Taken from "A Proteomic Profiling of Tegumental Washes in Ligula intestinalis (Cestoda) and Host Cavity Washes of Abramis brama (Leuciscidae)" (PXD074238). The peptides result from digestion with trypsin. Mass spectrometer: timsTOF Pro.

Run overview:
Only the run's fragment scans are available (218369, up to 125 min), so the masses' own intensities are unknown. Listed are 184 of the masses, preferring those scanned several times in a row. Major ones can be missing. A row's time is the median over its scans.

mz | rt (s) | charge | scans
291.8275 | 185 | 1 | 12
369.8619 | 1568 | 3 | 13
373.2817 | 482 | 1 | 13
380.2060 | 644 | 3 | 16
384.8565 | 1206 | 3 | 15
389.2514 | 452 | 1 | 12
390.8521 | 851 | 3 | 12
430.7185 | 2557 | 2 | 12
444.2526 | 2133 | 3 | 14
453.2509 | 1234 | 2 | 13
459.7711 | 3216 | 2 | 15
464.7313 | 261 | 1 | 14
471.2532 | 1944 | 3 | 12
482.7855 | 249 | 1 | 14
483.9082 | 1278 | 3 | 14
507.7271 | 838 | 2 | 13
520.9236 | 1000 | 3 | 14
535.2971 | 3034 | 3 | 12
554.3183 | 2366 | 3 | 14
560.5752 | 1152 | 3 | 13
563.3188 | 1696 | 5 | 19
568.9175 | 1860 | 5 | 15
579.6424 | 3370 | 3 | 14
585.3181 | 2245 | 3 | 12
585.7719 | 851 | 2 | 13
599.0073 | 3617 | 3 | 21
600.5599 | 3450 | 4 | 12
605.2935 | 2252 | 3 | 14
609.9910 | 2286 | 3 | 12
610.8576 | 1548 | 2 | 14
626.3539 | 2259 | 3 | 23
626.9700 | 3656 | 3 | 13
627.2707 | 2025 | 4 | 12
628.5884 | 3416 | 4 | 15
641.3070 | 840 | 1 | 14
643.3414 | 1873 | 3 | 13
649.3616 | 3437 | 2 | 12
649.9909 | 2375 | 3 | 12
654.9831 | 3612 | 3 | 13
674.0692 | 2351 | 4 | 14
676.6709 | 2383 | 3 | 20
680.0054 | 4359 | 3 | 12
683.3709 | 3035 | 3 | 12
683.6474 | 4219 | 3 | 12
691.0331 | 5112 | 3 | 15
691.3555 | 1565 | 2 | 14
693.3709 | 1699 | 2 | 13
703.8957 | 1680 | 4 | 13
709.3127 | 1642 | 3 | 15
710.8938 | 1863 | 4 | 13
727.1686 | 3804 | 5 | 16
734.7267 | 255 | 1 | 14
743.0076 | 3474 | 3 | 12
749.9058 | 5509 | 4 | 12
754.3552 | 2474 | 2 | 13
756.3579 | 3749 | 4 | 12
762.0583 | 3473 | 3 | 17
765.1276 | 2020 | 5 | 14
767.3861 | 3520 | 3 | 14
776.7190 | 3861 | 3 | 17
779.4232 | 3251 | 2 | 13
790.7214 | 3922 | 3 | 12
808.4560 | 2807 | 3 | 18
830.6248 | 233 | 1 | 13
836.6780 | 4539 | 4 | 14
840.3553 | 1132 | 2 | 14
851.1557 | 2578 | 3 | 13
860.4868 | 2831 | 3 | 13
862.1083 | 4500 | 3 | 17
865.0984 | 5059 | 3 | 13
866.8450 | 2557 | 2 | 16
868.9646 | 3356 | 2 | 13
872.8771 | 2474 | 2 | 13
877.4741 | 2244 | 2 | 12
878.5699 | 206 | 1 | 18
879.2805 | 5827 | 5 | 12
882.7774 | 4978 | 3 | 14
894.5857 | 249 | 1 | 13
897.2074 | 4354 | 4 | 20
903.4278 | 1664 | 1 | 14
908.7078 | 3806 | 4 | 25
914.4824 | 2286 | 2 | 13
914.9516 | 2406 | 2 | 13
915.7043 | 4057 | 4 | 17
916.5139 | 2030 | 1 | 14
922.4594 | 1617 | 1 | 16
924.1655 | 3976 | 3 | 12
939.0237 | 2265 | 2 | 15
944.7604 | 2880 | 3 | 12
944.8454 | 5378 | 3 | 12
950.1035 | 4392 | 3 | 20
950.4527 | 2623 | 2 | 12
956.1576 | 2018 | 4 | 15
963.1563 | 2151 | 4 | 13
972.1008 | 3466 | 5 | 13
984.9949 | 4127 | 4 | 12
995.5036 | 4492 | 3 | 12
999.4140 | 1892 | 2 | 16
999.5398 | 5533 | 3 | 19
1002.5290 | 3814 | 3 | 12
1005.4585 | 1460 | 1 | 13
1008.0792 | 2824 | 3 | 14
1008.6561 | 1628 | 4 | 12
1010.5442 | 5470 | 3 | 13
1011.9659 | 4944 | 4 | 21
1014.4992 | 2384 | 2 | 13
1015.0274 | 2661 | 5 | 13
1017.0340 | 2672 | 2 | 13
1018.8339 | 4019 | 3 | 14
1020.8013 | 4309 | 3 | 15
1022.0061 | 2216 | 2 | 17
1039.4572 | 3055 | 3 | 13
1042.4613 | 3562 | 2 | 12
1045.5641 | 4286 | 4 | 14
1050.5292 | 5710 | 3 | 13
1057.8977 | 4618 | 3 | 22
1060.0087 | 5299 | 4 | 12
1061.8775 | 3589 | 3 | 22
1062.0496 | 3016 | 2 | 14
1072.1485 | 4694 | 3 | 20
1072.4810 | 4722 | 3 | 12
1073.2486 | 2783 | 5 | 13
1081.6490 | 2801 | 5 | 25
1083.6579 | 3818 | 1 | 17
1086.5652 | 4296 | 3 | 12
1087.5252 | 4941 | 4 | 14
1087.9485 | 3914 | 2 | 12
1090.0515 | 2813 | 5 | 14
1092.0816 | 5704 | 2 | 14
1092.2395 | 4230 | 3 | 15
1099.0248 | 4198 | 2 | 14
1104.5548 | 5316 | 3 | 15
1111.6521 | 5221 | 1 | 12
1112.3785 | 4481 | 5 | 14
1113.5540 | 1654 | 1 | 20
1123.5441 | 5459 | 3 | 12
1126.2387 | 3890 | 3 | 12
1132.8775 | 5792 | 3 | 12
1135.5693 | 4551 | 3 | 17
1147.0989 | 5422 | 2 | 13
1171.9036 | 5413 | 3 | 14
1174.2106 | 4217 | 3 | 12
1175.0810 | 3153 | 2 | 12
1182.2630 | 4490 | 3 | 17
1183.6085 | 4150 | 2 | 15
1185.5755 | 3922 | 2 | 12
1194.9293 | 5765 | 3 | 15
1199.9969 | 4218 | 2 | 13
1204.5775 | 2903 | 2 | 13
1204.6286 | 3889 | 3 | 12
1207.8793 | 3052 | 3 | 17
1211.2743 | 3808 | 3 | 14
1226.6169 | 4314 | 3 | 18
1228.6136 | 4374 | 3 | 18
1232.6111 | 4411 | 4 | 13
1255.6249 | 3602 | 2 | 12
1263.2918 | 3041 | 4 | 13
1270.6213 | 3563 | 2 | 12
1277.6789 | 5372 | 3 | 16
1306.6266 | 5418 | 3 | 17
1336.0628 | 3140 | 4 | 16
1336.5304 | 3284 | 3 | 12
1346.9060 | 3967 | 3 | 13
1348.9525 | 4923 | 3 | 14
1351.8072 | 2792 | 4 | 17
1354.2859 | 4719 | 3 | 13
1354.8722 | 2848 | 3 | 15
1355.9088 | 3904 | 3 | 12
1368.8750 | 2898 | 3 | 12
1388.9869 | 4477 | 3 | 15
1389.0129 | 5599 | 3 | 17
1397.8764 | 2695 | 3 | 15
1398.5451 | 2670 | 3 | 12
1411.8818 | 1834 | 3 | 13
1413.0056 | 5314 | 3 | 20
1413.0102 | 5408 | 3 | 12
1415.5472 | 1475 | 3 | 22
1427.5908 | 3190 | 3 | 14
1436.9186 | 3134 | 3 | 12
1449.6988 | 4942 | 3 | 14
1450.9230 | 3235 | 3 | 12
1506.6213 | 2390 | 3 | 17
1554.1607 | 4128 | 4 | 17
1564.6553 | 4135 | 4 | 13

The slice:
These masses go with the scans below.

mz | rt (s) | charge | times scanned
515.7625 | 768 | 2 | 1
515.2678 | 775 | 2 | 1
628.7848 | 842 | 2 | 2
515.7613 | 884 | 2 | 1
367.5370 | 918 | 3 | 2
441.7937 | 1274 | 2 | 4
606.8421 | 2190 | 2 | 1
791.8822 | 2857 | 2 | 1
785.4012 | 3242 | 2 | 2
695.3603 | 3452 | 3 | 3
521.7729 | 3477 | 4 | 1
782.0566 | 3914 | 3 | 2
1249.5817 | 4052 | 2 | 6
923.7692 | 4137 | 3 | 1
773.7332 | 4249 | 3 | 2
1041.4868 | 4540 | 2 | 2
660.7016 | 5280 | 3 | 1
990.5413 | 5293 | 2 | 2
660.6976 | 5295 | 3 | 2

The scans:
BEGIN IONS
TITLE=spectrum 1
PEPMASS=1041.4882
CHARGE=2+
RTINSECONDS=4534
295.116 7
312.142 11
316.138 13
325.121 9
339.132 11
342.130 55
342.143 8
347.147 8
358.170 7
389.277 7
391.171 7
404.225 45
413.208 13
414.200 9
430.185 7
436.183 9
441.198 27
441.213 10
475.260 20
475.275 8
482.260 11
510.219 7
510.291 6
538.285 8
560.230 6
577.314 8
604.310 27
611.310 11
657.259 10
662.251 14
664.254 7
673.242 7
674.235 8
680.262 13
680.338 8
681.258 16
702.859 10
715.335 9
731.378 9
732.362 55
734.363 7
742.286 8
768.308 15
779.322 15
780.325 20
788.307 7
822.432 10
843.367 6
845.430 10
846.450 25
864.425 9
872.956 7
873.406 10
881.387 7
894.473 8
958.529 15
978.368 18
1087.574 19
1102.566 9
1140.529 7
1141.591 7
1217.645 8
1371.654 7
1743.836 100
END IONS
Suggested sequence: [Formyl]-FYPEDVSEELIQEATQR
Chance of being right: 90%
Ion assignments:
mz,ion
339.132,b2+
342.130,internal PED
404.225,y3+
436.183,b3+
441.198,internal PEDV
475.260,y4+
604.310,y5+
662.251,b5-H2O+
680.262,b5+
715.335,y6-NH3+
732.362,y6+
779.322,b6+
958.529,y8+
1087.574,y9+
1743.836,y15+

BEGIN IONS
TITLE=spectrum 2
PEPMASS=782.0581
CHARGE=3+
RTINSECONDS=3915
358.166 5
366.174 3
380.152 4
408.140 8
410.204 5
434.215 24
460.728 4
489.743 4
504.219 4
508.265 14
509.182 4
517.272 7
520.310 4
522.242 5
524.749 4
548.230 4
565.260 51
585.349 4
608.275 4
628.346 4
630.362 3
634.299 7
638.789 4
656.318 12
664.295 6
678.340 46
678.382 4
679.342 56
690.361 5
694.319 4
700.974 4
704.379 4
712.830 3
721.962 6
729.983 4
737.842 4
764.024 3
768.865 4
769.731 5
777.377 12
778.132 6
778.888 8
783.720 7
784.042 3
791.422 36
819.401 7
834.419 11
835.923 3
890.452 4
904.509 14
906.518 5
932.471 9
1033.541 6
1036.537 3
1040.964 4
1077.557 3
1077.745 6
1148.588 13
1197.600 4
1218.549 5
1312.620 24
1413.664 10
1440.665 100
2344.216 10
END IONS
Suggested sequence: IPIHNEDITYDELLLMMQR
Chance of being right: 99%
Ion assignments:
mz,ion
408.140,internal YDE
410.204,b7++
434.215,y3+
508.265,b9-H2O++
517.272,b9++
548.230,y4-NH3+
565.260,y4+
656.318,b11++
678.340,y5+
704.379,b6+
768.865,b13-NH3++
777.377,b13++
791.422,y6+
819.401,b7+
890.452,b15++
904.509,y7+
932.471,b8+
1033.541,b9+
1148.588,y9+
1440.665,b12+

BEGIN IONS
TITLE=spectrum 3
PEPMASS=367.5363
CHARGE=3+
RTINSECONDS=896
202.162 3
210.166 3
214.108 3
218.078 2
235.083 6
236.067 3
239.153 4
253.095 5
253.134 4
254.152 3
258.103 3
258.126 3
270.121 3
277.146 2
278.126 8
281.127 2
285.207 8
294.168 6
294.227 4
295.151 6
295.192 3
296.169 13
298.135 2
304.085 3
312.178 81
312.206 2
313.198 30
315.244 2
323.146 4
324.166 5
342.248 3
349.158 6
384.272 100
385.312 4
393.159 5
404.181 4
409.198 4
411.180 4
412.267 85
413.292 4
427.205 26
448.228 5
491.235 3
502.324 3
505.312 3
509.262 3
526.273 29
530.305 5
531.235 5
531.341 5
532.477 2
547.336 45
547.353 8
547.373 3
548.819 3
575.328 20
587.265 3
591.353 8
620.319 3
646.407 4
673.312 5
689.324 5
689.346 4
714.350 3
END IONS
Suggested sequence: RVGVYVDHR
Chance of being right: 99%
Ion assignments:
mz,ion
214.108,y3++
239.153,b2-NH3+
253.095,internal DH
285.207,a3+
294.168,y2-H2O+
295.151,y2-NH3+
296.169,b3-NH3+
312.178,y2+
313.198,b3+
384.272,a4+
409.198,y3-H2O+
412.267,b4+
427.205,y3+
526.273,y4+
547.336,a5+
575.328,b5+

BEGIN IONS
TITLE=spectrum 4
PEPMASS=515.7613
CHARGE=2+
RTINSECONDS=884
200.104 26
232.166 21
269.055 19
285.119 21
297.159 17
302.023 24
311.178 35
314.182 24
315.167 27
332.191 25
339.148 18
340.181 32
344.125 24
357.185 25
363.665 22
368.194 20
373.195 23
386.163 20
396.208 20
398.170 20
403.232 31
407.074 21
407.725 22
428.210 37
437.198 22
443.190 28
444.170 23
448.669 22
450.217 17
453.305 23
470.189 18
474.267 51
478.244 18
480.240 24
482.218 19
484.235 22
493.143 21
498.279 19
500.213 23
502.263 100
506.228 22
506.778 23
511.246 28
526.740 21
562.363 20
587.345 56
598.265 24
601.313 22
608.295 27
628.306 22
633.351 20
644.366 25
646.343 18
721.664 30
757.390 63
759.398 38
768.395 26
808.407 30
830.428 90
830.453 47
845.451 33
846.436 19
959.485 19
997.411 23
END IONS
Suggested sequence: AEAN[Deamidated]GLAAQGK
Chance of being right: 99%
Ion assignments:
mz,ion
314.182,y7-NH3++
315.167,y3-NH3+
332.191,y3+
403.232,y4+
444.170,b5+
474.267,y5+
480.240,y10++
587.345,y6+
644.366,y7+
759.398,y8+
830.428,y9+
959.485,y10+

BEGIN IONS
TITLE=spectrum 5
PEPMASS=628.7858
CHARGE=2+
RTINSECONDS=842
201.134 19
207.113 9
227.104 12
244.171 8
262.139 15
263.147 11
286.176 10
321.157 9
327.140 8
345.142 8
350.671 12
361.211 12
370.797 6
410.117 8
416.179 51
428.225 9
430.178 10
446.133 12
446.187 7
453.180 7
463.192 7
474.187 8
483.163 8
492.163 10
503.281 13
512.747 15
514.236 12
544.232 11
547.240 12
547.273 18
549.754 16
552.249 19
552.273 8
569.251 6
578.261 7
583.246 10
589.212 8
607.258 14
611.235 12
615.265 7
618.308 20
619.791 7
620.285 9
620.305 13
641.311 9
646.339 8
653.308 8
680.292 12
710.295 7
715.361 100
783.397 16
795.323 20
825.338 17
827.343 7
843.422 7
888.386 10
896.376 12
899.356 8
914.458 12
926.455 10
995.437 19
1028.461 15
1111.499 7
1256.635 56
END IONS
Suggested sequence: TGADEHVDAVDK
Chance of being right: 99%
Ion assignments:
mz,ion
262.139,y2+
345.142,b4+
361.211,y3+
446.187,a5+
474.187,b5+
514.236,y9++
547.273,y5+
549.754,y10++
569.251,y11-H2O++
578.261,y11++
583.246,a6+
611.235,b6+
619.791,parent-H2O++
620.285,parent-NH3++
646.339,y6+
783.397,y7+
825.338,b8+
896.376,b9+
995.437,b10+

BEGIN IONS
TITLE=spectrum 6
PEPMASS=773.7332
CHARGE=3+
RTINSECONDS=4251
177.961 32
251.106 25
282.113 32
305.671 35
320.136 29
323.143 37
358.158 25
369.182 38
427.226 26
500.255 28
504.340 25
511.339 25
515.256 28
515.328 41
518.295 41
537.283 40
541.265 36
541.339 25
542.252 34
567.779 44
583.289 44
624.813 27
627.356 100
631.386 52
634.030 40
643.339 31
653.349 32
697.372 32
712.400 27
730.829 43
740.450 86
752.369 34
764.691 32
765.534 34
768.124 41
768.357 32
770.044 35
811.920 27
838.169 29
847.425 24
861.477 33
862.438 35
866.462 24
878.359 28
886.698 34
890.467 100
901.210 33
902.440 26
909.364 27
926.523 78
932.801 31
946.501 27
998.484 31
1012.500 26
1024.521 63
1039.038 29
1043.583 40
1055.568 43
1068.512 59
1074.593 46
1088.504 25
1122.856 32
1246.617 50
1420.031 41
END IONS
Suggested sequence: KLFELEEEDLFADIQNLPR
Chance of being right: 90%
Ion assignments:
mz,ion
305.671,y5-NH3++
518.295,b4+
537.283,y9++
627.356,y5+
631.386,b5+
740.450,y6+
902.440,b15-NH3++
926.523,y8+
1024.521,b17++
1055.568,y9-H2O+
1246.617,b10+

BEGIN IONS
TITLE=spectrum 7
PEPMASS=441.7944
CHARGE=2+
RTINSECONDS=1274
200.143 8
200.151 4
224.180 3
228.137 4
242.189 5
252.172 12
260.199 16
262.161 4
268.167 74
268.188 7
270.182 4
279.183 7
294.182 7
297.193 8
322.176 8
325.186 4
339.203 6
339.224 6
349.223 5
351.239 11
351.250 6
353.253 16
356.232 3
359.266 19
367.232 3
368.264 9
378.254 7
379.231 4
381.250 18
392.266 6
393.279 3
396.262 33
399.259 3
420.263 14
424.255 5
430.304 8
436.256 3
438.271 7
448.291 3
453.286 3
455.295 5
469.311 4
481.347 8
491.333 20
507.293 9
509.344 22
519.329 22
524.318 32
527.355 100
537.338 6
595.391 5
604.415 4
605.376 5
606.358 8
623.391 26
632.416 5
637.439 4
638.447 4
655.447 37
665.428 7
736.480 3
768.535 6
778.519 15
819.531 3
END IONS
Suggested sequence: NLKPAVIK
Chance of being right: 98%
Ion assignments:
mz,ion
200.143,a2+
228.137,b2+
242.189,y2-H2O+
260.199,y2+
268.167,internal PAV
297.193,internal KPA
339.203,b3-NH3+
356.232,b3+
359.266,y3+
381.250,internal PAVI
396.262,internal KPAV
430.304,y4+
436.256,b4-NH3+
453.286,b4+
507.293,b5-NH3+
524.318,b5+
527.355,y5+
595.391,a6+
605.376,b6-H2O+
606.358,b6-NH3+
623.391,b6+
655.447,y6+
736.480,b7+
768.535,y7+

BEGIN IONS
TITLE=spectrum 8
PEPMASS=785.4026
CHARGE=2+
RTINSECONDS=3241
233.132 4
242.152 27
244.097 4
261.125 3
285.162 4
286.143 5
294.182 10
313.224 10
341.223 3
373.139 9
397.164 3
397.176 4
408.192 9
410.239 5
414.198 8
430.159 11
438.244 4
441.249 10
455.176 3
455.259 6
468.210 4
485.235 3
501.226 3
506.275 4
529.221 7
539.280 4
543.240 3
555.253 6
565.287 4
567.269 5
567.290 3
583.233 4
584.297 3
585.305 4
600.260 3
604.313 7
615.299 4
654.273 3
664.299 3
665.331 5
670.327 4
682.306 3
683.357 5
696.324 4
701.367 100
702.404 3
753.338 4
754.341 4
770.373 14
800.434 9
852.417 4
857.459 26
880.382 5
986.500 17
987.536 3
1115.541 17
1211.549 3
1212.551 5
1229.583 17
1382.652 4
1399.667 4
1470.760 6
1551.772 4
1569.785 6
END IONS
Suggested sequence: AVAVNEEGVPYFFK
Chance of being right: 99%
Ion assignments:
mz,ion
242.152,b3+
261.125,internal PY
294.182,y2+
313.224,a4+
341.223,b4+
373.139,internal NEE
408.192,internal PYF
414.198,internal AVNE
430.159,internal NEEG
441.249,y3+
455.259,b5+
485.235,y8-NH3++
584.297,b6+
604.313,y4+
615.299,y10++
696.324,b7-NH3+
701.367,y5+
753.338,b8-NH3+
770.373,b8+
800.434,y6+
852.417,b9-NH3+
857.459,y7+
986.500,y8+
1115.541,y9+
1212.551,y10-NH3+
1229.583,y10+
1382.652,y12-NH3+

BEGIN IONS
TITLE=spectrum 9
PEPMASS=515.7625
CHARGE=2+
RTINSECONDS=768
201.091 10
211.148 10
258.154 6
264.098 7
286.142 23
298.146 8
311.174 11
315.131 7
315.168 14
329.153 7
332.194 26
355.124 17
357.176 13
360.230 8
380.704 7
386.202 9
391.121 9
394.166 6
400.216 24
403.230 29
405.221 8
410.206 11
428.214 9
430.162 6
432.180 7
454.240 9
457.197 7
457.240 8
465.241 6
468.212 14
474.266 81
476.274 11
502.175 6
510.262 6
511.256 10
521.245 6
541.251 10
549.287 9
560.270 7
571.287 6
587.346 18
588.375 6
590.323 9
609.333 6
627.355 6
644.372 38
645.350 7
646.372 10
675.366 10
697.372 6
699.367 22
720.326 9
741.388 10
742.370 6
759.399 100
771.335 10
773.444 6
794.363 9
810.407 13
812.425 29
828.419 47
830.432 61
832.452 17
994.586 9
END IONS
The same precursor as scan 4, but 2 min earlier. Recurring here: that scan's y3+, y4+, y5+, y6+, y7+, y8+ and y9+.
Suggested sequence: AEAN[Deamidated]GLAAQGK
Chance of being right: 99%
Ion assignments:
mz,ion
286.142,internal N[Deamidated]GL
315.168,y3-NH3+
332.194,y3+
357.176,internal AN[Deamidated]GL
386.202,y4-NH3+
403.230,y4+
457.240,y5-NH3+
474.266,y5+
587.346,y6+
644.372,y7+
742.370,y8-NH3+
759.399,y8+
830.432,y9+

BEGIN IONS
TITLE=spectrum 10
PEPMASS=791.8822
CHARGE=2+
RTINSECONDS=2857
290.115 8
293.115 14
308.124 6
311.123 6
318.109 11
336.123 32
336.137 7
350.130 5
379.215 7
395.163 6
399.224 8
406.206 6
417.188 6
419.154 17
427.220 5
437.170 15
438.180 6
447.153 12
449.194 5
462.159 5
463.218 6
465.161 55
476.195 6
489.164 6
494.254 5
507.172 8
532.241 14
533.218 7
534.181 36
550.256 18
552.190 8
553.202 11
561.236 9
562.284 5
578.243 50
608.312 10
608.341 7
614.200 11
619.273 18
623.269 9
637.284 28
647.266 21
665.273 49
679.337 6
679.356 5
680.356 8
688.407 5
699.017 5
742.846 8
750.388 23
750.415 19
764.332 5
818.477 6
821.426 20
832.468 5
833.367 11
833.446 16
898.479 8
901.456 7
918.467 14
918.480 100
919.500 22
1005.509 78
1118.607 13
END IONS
Suggested sequence: N[Deamidated]GYELSPAAAANFTR
Chance of being right: 98%
Ion assignments:
mz,ion
293.115,internal YE
308.124,a3+
318.109,b3-H2O+
336.123,b3+
406.206,y3-NH3+
427.220,internal ELSP
447.153,b4-H2O+
463.218,internal GYEL
465.161,b4+
494.254,y10-H2O++
578.243,b5+
608.312,y5+
637.284,a6+
647.266,b6-H2O+
665.273,b6+
679.356,y6+
750.388,y7+
821.426,y8+
833.367,b8+
901.456,y9-NH3+
918.480,y9+
1005.509,y10+
1118.607,y11+

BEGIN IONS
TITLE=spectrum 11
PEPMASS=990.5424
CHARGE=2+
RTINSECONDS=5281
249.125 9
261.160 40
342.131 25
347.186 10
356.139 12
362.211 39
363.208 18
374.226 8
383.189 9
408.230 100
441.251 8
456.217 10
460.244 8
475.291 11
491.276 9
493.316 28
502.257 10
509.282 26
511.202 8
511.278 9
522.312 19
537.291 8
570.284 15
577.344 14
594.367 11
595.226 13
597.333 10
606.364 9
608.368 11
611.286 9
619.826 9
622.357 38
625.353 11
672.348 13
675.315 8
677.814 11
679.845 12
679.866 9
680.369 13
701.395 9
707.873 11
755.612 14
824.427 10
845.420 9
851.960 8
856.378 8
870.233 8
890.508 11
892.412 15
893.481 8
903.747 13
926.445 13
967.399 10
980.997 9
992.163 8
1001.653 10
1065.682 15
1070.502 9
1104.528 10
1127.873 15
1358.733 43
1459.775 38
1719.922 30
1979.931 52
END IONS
Suggested sequence: FIFITPEELNAVAQFIK
Chance of being right: 90%
Ion assignments:
mz,ion
261.160,b2+
408.230,b3+
475.291,internal IFIT
594.367,a5+
606.364,y5+
622.357,b5+
679.866,y12++
680.369,y12++ iso1
701.395,b6-H2O+
851.960,y15-NH3++
890.508,y8+
1358.733,y12+
1459.775,y13+
1719.922,y15+

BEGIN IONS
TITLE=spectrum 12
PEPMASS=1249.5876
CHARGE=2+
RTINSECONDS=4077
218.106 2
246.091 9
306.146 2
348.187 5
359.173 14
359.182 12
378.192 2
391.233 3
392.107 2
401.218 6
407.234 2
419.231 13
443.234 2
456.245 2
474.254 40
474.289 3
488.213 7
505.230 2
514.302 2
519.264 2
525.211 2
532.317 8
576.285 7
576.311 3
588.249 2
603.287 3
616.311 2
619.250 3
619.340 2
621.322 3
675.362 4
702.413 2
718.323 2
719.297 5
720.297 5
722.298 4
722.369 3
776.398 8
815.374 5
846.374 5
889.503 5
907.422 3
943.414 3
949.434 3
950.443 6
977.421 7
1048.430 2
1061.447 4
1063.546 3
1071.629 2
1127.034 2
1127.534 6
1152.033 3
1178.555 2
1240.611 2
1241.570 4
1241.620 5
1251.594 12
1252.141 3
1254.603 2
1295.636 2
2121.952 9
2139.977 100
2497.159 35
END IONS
Suggested sequence: NMIPFDQMTIEDLNNTFPETK
Chance of being right: 99%
Ion assignments:
mz,ion
246.091,b2+
359.173,b3+
456.245,y4-H2O+
474.254,y4+
488.213,internal PFDQ
603.287,b5+
619.250,internal PFDQM
621.322,y5+
718.323,b6+
720.297,internal PFDQMT
722.369,y6+
846.374,b7+
950.443,y8+
977.421,b8+
1061.447,b9-NH3+
1063.546,y9+
1127.034,y19++
1178.555,y10+
2121.952,b18+
2139.977,y18+

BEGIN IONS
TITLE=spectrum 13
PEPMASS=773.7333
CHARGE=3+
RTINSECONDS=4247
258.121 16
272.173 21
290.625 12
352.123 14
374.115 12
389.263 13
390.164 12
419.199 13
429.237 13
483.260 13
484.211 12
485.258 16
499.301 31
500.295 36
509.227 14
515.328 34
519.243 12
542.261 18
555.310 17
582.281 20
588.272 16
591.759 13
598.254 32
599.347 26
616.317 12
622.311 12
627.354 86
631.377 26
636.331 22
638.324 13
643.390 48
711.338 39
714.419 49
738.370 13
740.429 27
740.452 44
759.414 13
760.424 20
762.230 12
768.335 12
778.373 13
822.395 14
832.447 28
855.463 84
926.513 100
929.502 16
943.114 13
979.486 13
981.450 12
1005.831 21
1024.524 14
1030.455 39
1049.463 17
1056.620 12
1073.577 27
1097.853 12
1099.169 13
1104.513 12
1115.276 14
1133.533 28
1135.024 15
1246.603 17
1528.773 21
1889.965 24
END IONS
The same precursor as scan 6 and at about the same time. The peaks in common include scan 6's b5+, b10+, b17++, y5+, y6+ and y8+.
Suggested sequence: KLFELEEEDLFADIQNLPR
Chance of being right: 99%
Ion assignments:
mz,ion
272.173,y2+
499.301,y4+
500.295,b4-H2O+
519.243,internal FELE
627.354,y5+
631.377,b5+
740.452,y6+
760.424,b6+
855.463,y7+
926.513,y8+
1024.524,b17++
1073.577,y9+
1133.533,b9+
1246.603,b10+

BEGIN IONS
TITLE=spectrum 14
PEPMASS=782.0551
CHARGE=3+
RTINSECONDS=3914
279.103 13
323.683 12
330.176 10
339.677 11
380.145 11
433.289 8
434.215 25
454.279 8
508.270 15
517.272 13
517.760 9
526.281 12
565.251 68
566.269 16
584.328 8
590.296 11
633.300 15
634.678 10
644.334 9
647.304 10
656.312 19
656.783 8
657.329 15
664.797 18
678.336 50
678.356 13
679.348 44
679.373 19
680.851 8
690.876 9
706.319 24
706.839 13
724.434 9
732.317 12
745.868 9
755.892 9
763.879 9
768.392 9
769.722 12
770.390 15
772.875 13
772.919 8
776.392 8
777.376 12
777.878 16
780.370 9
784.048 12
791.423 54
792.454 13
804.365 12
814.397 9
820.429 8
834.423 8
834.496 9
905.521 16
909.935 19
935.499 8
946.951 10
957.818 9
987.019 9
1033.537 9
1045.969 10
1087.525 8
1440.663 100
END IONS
The same precursor as scan 2 and at about the same time. The peaks in common include that scan's b9++, b11++, b12+, b13++, y3+, y4+, y5+ and y6+.
Suggested sequence: IPIHNEDITYDELLLMMQR
Chance of being right: 90%
Ion assignments:
mz,ion
339.677,y5++
380.145,internal TYD
434.215,y3+
508.270,b9-H2O++
517.272,b9++
565.251,y4+
590.296,b10-NH3++
647.304,b11-H2O++
656.312,b11++
678.336,y5+
706.839,y11++
776.392,parent-NH3+++
777.376,b13++
777.878,b13++ iso1
791.423,y6+
1033.537,b9+
1440.663,b12+

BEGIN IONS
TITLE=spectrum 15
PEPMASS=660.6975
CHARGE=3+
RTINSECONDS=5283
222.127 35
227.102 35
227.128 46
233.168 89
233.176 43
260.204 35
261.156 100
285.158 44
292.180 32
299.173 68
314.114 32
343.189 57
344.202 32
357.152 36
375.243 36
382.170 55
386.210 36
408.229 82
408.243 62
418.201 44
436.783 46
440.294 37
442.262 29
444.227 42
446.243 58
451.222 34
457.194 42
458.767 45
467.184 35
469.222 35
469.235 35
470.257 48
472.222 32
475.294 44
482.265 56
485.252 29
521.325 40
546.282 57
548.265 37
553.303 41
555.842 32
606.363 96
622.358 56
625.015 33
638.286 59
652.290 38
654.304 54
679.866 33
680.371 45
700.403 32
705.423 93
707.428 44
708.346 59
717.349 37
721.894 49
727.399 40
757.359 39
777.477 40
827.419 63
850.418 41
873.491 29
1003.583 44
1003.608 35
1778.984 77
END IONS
The same neutral mass as scan 11, at another charge and at about the same time. Recurring here: that scan's b2+, b3+, b5+, y5+ and y12++.
Suggested sequence: FIFITPEELNAVAQFIK
Chance of being right: 90%
Ion assignments:
mz,ion
233.168,a2+
261.156,b2+
408.229,b3+
457.194,internal TPEE
606.363,y5+
622.358,b5+
654.304,internal PEELNA
679.866,y12++
680.371,y12++ iso1
705.423,y6+
721.894,y13-NH3++
873.491,y8-NH3+
1003.583,y9+

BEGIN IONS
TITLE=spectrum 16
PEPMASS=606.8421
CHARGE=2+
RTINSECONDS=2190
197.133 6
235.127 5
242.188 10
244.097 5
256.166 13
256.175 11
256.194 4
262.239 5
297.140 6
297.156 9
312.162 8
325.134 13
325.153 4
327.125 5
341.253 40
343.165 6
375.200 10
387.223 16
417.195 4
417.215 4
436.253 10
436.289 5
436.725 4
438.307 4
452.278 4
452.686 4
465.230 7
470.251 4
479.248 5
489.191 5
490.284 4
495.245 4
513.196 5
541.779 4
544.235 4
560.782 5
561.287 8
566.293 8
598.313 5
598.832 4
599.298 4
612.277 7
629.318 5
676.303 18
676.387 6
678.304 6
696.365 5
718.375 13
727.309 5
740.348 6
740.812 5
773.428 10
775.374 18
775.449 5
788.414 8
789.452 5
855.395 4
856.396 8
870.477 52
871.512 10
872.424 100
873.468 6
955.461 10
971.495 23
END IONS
Suggested sequence: IKVPVDWNNK
Chance of being right: 99%
Ion assignments:
mz,ion
242.188,b2+
341.253,b3+
375.200,y3+
436.725,y7++
438.307,b4+
541.779,y9-NH3++
561.287,y4+
612.277,internal PVDWN
676.303,y5+
775.374,y6+
855.395,y7-NH3+
872.424,y7+
971.495,y8+

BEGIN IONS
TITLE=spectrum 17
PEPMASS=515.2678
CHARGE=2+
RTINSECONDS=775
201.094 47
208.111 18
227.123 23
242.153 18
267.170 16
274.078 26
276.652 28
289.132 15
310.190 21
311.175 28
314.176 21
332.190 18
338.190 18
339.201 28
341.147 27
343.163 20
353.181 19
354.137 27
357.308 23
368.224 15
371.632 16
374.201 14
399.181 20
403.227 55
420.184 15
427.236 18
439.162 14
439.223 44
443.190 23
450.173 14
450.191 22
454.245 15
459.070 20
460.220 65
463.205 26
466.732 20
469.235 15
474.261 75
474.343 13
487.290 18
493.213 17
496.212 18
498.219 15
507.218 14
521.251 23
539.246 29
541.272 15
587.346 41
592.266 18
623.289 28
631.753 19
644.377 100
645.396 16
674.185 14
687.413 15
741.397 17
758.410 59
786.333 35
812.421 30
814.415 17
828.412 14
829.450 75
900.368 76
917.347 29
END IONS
Compared with scan 4, this peptide measures about 0.99 Da lighter. Shared peaks include scan 4's y3+, y4+, y5+, y6+ and y7+. Moved by the same mass: that scan's b5+ to 443.190, y8+ to 758.410, y9+ to 829.450.
Suggested sequence: AEANGLAAQGK
Chance of being right: 99%
Ion assignments:
mz,ion
314.176,y7-NH3++
332.190,y3+
403.227,y4+
443.190,b5+
474.261,y5+
539.246,b6-NH3+
587.346,y6+
644.377,y7+
741.397,y8-NH3+
758.410,y8+
812.421,y9-NH3+
829.450,y9+

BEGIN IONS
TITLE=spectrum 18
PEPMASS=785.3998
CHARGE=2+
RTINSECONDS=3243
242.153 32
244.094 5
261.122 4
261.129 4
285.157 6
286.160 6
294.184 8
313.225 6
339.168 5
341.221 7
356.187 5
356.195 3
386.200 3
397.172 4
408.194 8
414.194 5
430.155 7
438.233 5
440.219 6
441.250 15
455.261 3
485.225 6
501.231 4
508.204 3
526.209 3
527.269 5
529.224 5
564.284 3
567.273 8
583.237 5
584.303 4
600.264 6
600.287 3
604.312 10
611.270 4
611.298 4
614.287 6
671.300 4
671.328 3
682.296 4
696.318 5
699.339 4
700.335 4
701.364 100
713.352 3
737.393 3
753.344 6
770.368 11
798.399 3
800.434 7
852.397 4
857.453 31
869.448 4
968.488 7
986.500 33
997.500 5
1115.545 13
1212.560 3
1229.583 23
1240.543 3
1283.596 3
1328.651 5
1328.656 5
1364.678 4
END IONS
The same precursor as scan 8 and at about the same time. The peaks in common include that scan's y3+, y4+, y5+, y6+, y7+, y8+, y9+ and y10+.
Suggested sequence: AVAVNEEGVPYFFK
Chance of being right: 99%
Ion assignments:
mz,ion
242.153,b3+
244.094,internal NE
261.122,internal PY
285.157,internal AVN
294.184,y2+
313.225,a4+
341.221,b4+
408.194,internal PYF
430.155,internal NEEG
438.233,b5-NH3+
441.250,y3+
455.261,b5+
567.273,b6-NH3+
584.303,b6+
604.312,y4+
696.318,b7-NH3+
701.364,y5+
713.352,b7+
753.344,b8-NH3+
770.368,b8+
800.434,y6+
852.397,b9-NH3+
857.453,y7+
869.448,b9+
968.488,y8-H2O+
986.500,y8+
1115.545,y9+
1212.560,y10-NH3+
1229.583,y10+
1328.651,y11+

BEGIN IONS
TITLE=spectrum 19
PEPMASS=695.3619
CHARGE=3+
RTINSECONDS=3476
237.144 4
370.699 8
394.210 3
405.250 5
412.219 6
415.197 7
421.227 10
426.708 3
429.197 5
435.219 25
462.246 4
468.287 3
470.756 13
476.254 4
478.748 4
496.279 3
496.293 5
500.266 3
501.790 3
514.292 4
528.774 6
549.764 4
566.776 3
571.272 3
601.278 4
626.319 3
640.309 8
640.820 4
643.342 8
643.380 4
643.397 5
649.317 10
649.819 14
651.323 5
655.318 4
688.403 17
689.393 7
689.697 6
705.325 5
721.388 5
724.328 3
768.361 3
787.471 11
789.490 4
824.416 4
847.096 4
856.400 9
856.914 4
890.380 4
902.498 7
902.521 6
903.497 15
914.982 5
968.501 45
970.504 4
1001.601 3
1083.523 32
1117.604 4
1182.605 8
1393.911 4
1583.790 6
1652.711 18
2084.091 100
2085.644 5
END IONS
Suggested sequence: KQKEEPEVDVDVWEILK
Chance of being right: 99%
Ion assignments:
mz,ion
370.699,b6++
415.197,internal VWE
426.708,b7-NH3++
429.197,internal VDVD
435.219,b7++
496.293,b4-H2O+
514.292,b4+
626.319,b5-NH3+
640.309,b11-H2O++
643.342,b5+
649.317,b11++
649.819,b11++ iso1
688.403,y5+
689.697,parent-NH3+++
721.388,y12++
787.471,y6+
856.400,b14++
902.498,y7+
968.501,b8+
1083.523,b9+
1182.605,b10+
2084.091,parent+

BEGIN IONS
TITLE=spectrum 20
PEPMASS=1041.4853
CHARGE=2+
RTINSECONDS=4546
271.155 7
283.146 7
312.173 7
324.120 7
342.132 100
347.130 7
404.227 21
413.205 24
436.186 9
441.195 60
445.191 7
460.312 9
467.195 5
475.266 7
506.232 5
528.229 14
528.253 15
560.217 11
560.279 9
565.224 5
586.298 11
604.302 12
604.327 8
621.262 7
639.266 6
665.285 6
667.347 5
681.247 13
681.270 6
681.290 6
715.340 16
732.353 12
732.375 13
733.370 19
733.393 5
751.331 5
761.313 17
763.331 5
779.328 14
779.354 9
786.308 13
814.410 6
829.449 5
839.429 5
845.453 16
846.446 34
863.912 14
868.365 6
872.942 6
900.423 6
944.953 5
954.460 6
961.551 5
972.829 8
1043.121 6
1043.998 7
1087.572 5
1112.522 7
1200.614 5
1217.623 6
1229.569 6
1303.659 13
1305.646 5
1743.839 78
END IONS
Same precursor as scan 1 and at about the same time. Shared peaks include scan 1's b3+, b6+, y3+, y4+, y5+, y6+, y9+ and y15+.
Suggested sequence: [Formyl]-FYPEDVSEELIQEATQR
Chance of being right: 85%
Ion assignments:
mz,ion
324.120,internal PED-H2O
342.132,internal PED
404.227,y3+
436.186,b3+
441.195,internal PEDV
445.191,internal VSEE
475.266,y4+
528.229,internal PEDVS
565.224,b4+
586.298,y5-H2O+
604.302,y5+
715.340,y6-NH3+
732.353,y6+
751.331,a6+
761.313,b6-H2O+
779.328,b6+
845.453,y7+
863.912,y15-NH3++
944.953,y16-H2O++
1087.572,y9+
1303.659,y11+
1743.839,y15+

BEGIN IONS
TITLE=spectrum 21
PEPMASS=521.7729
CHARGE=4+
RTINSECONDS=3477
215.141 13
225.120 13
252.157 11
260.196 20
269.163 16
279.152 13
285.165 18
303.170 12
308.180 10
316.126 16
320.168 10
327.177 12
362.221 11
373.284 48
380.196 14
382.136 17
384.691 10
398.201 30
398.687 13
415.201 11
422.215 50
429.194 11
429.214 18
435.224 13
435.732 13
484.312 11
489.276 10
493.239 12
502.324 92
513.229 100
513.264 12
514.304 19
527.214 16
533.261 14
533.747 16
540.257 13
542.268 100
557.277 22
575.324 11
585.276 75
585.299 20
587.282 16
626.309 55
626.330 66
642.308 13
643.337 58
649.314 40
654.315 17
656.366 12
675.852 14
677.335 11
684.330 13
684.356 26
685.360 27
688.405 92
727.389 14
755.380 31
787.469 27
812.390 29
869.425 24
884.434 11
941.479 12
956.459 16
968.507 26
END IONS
The same neutral mass as scan 19, at another charge and at about the same time. The peaks in common include that scan's b4+, b5+, b7++, b8+, b11++, y5+ and y6+.
Suggested sequence: KQKEEPEVDVDVWEILK
Chance of being right: 99%
Ion assignments:
mz,ion
260.196,y2+
373.284,y3+
415.201,internal VWE
429.194,internal VDVD
429.214,internal WEI
435.224,b7++
484.312,y4-H2O+
502.324,y4+
514.304,b4+
533.261,b9-H2O++
533.747,b9-NH3++
542.268,b9++
626.309,b5-NH3+
643.337,b5+
649.314,b11++
688.405,y5+
787.469,y6+
869.425,b7+
968.507,b8+

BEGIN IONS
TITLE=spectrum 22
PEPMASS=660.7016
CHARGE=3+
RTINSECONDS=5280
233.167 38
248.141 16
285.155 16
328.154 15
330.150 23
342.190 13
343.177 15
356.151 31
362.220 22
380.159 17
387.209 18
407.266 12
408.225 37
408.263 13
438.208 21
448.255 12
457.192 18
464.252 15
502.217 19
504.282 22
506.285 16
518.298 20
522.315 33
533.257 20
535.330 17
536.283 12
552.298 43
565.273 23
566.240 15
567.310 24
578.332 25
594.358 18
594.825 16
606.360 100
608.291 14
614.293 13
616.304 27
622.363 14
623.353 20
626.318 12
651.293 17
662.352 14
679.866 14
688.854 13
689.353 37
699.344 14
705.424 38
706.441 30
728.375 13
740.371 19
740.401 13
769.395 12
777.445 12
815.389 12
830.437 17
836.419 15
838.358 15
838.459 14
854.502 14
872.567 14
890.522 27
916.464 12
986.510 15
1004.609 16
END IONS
Same precursor as scan 15 and at about the same time. Shared peaks include scan 15's b3+, b5+, y5+, y6+ and y12++.
Suggested sequence: FIFITPEELNAVAQFIK
Chance of being right: 90%
Ion assignments:
mz,ion
233.167,a2+
285.155,internal NAV
407.266,y3+
408.225,b3+
457.192,internal TPEE
518.298,y4-NH3+
535.330,y4+
606.360,y5+
622.363,b5+
679.866,y12++
705.424,y6+
830.437,b7-H2O+
890.522,y8+

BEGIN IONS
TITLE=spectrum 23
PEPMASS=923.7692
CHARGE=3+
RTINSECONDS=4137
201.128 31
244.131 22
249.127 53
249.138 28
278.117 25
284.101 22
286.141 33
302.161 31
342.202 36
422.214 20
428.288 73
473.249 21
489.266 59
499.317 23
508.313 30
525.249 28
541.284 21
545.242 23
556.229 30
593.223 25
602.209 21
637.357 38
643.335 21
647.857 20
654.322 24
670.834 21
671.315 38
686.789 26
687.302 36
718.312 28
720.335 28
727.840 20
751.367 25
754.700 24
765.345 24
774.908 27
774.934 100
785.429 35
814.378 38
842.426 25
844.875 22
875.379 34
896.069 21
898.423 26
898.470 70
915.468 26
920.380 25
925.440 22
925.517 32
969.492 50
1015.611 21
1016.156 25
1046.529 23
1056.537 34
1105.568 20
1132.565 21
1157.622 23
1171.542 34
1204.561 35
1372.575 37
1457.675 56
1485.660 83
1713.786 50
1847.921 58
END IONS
Suggested sequence: FTLDC[Carbamidomethyl]THPVEDGILDSANFETFLK
Chance of being right: 90%
Ion assignments:
mz,ion
249.127,b2+
286.141,internal DGI
342.202,internal ILD
508.313,y4+
637.357,y5+
686.789,b12++
875.379,b7+
898.470,y7+
969.492,y8+
1056.537,y9+
1171.542,y10+
1204.561,y21++
1372.575,b12+
1457.675,a13+
1485.660,b13+
1713.786,b15+

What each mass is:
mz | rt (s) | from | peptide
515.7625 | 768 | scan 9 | AEAN[Deamidated]GLAAQGK
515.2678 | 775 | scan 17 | AEANGLAAQGK
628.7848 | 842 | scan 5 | TGADEHVDAVDK
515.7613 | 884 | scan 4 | AEAN[Deamidated]GLAAQGK
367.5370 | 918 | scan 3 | RVGVYVDHR
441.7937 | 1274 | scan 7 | NLKPAVIK
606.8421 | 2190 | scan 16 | IKVPVDWNNK
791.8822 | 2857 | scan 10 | N[Deamidated]GYELSPAAAANFTR
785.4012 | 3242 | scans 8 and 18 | AVAVNEEGVPYFFK
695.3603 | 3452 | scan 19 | KQKEEPEVDVDVWEILK
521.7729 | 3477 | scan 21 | KQKEEPEVDVDVWEILK
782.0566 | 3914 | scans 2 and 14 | IPIHNEDITYDELLLMMQR
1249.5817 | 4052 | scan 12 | NMIPFDQMTIEDLNNTFPETK
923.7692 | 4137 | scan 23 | FTLDC[Carbamidomethyl]THPVEDGILDSANFETFLK
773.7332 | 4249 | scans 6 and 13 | KLFELEEEDLFADIQNLPR
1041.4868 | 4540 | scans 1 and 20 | [Formyl]-FYPEDVSEELIQEATQR
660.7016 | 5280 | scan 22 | FIFITPEELNAVAQFIK
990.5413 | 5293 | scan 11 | FIFITPEELNAVAQFIK
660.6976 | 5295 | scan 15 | FIFITPEELNAVAQFIK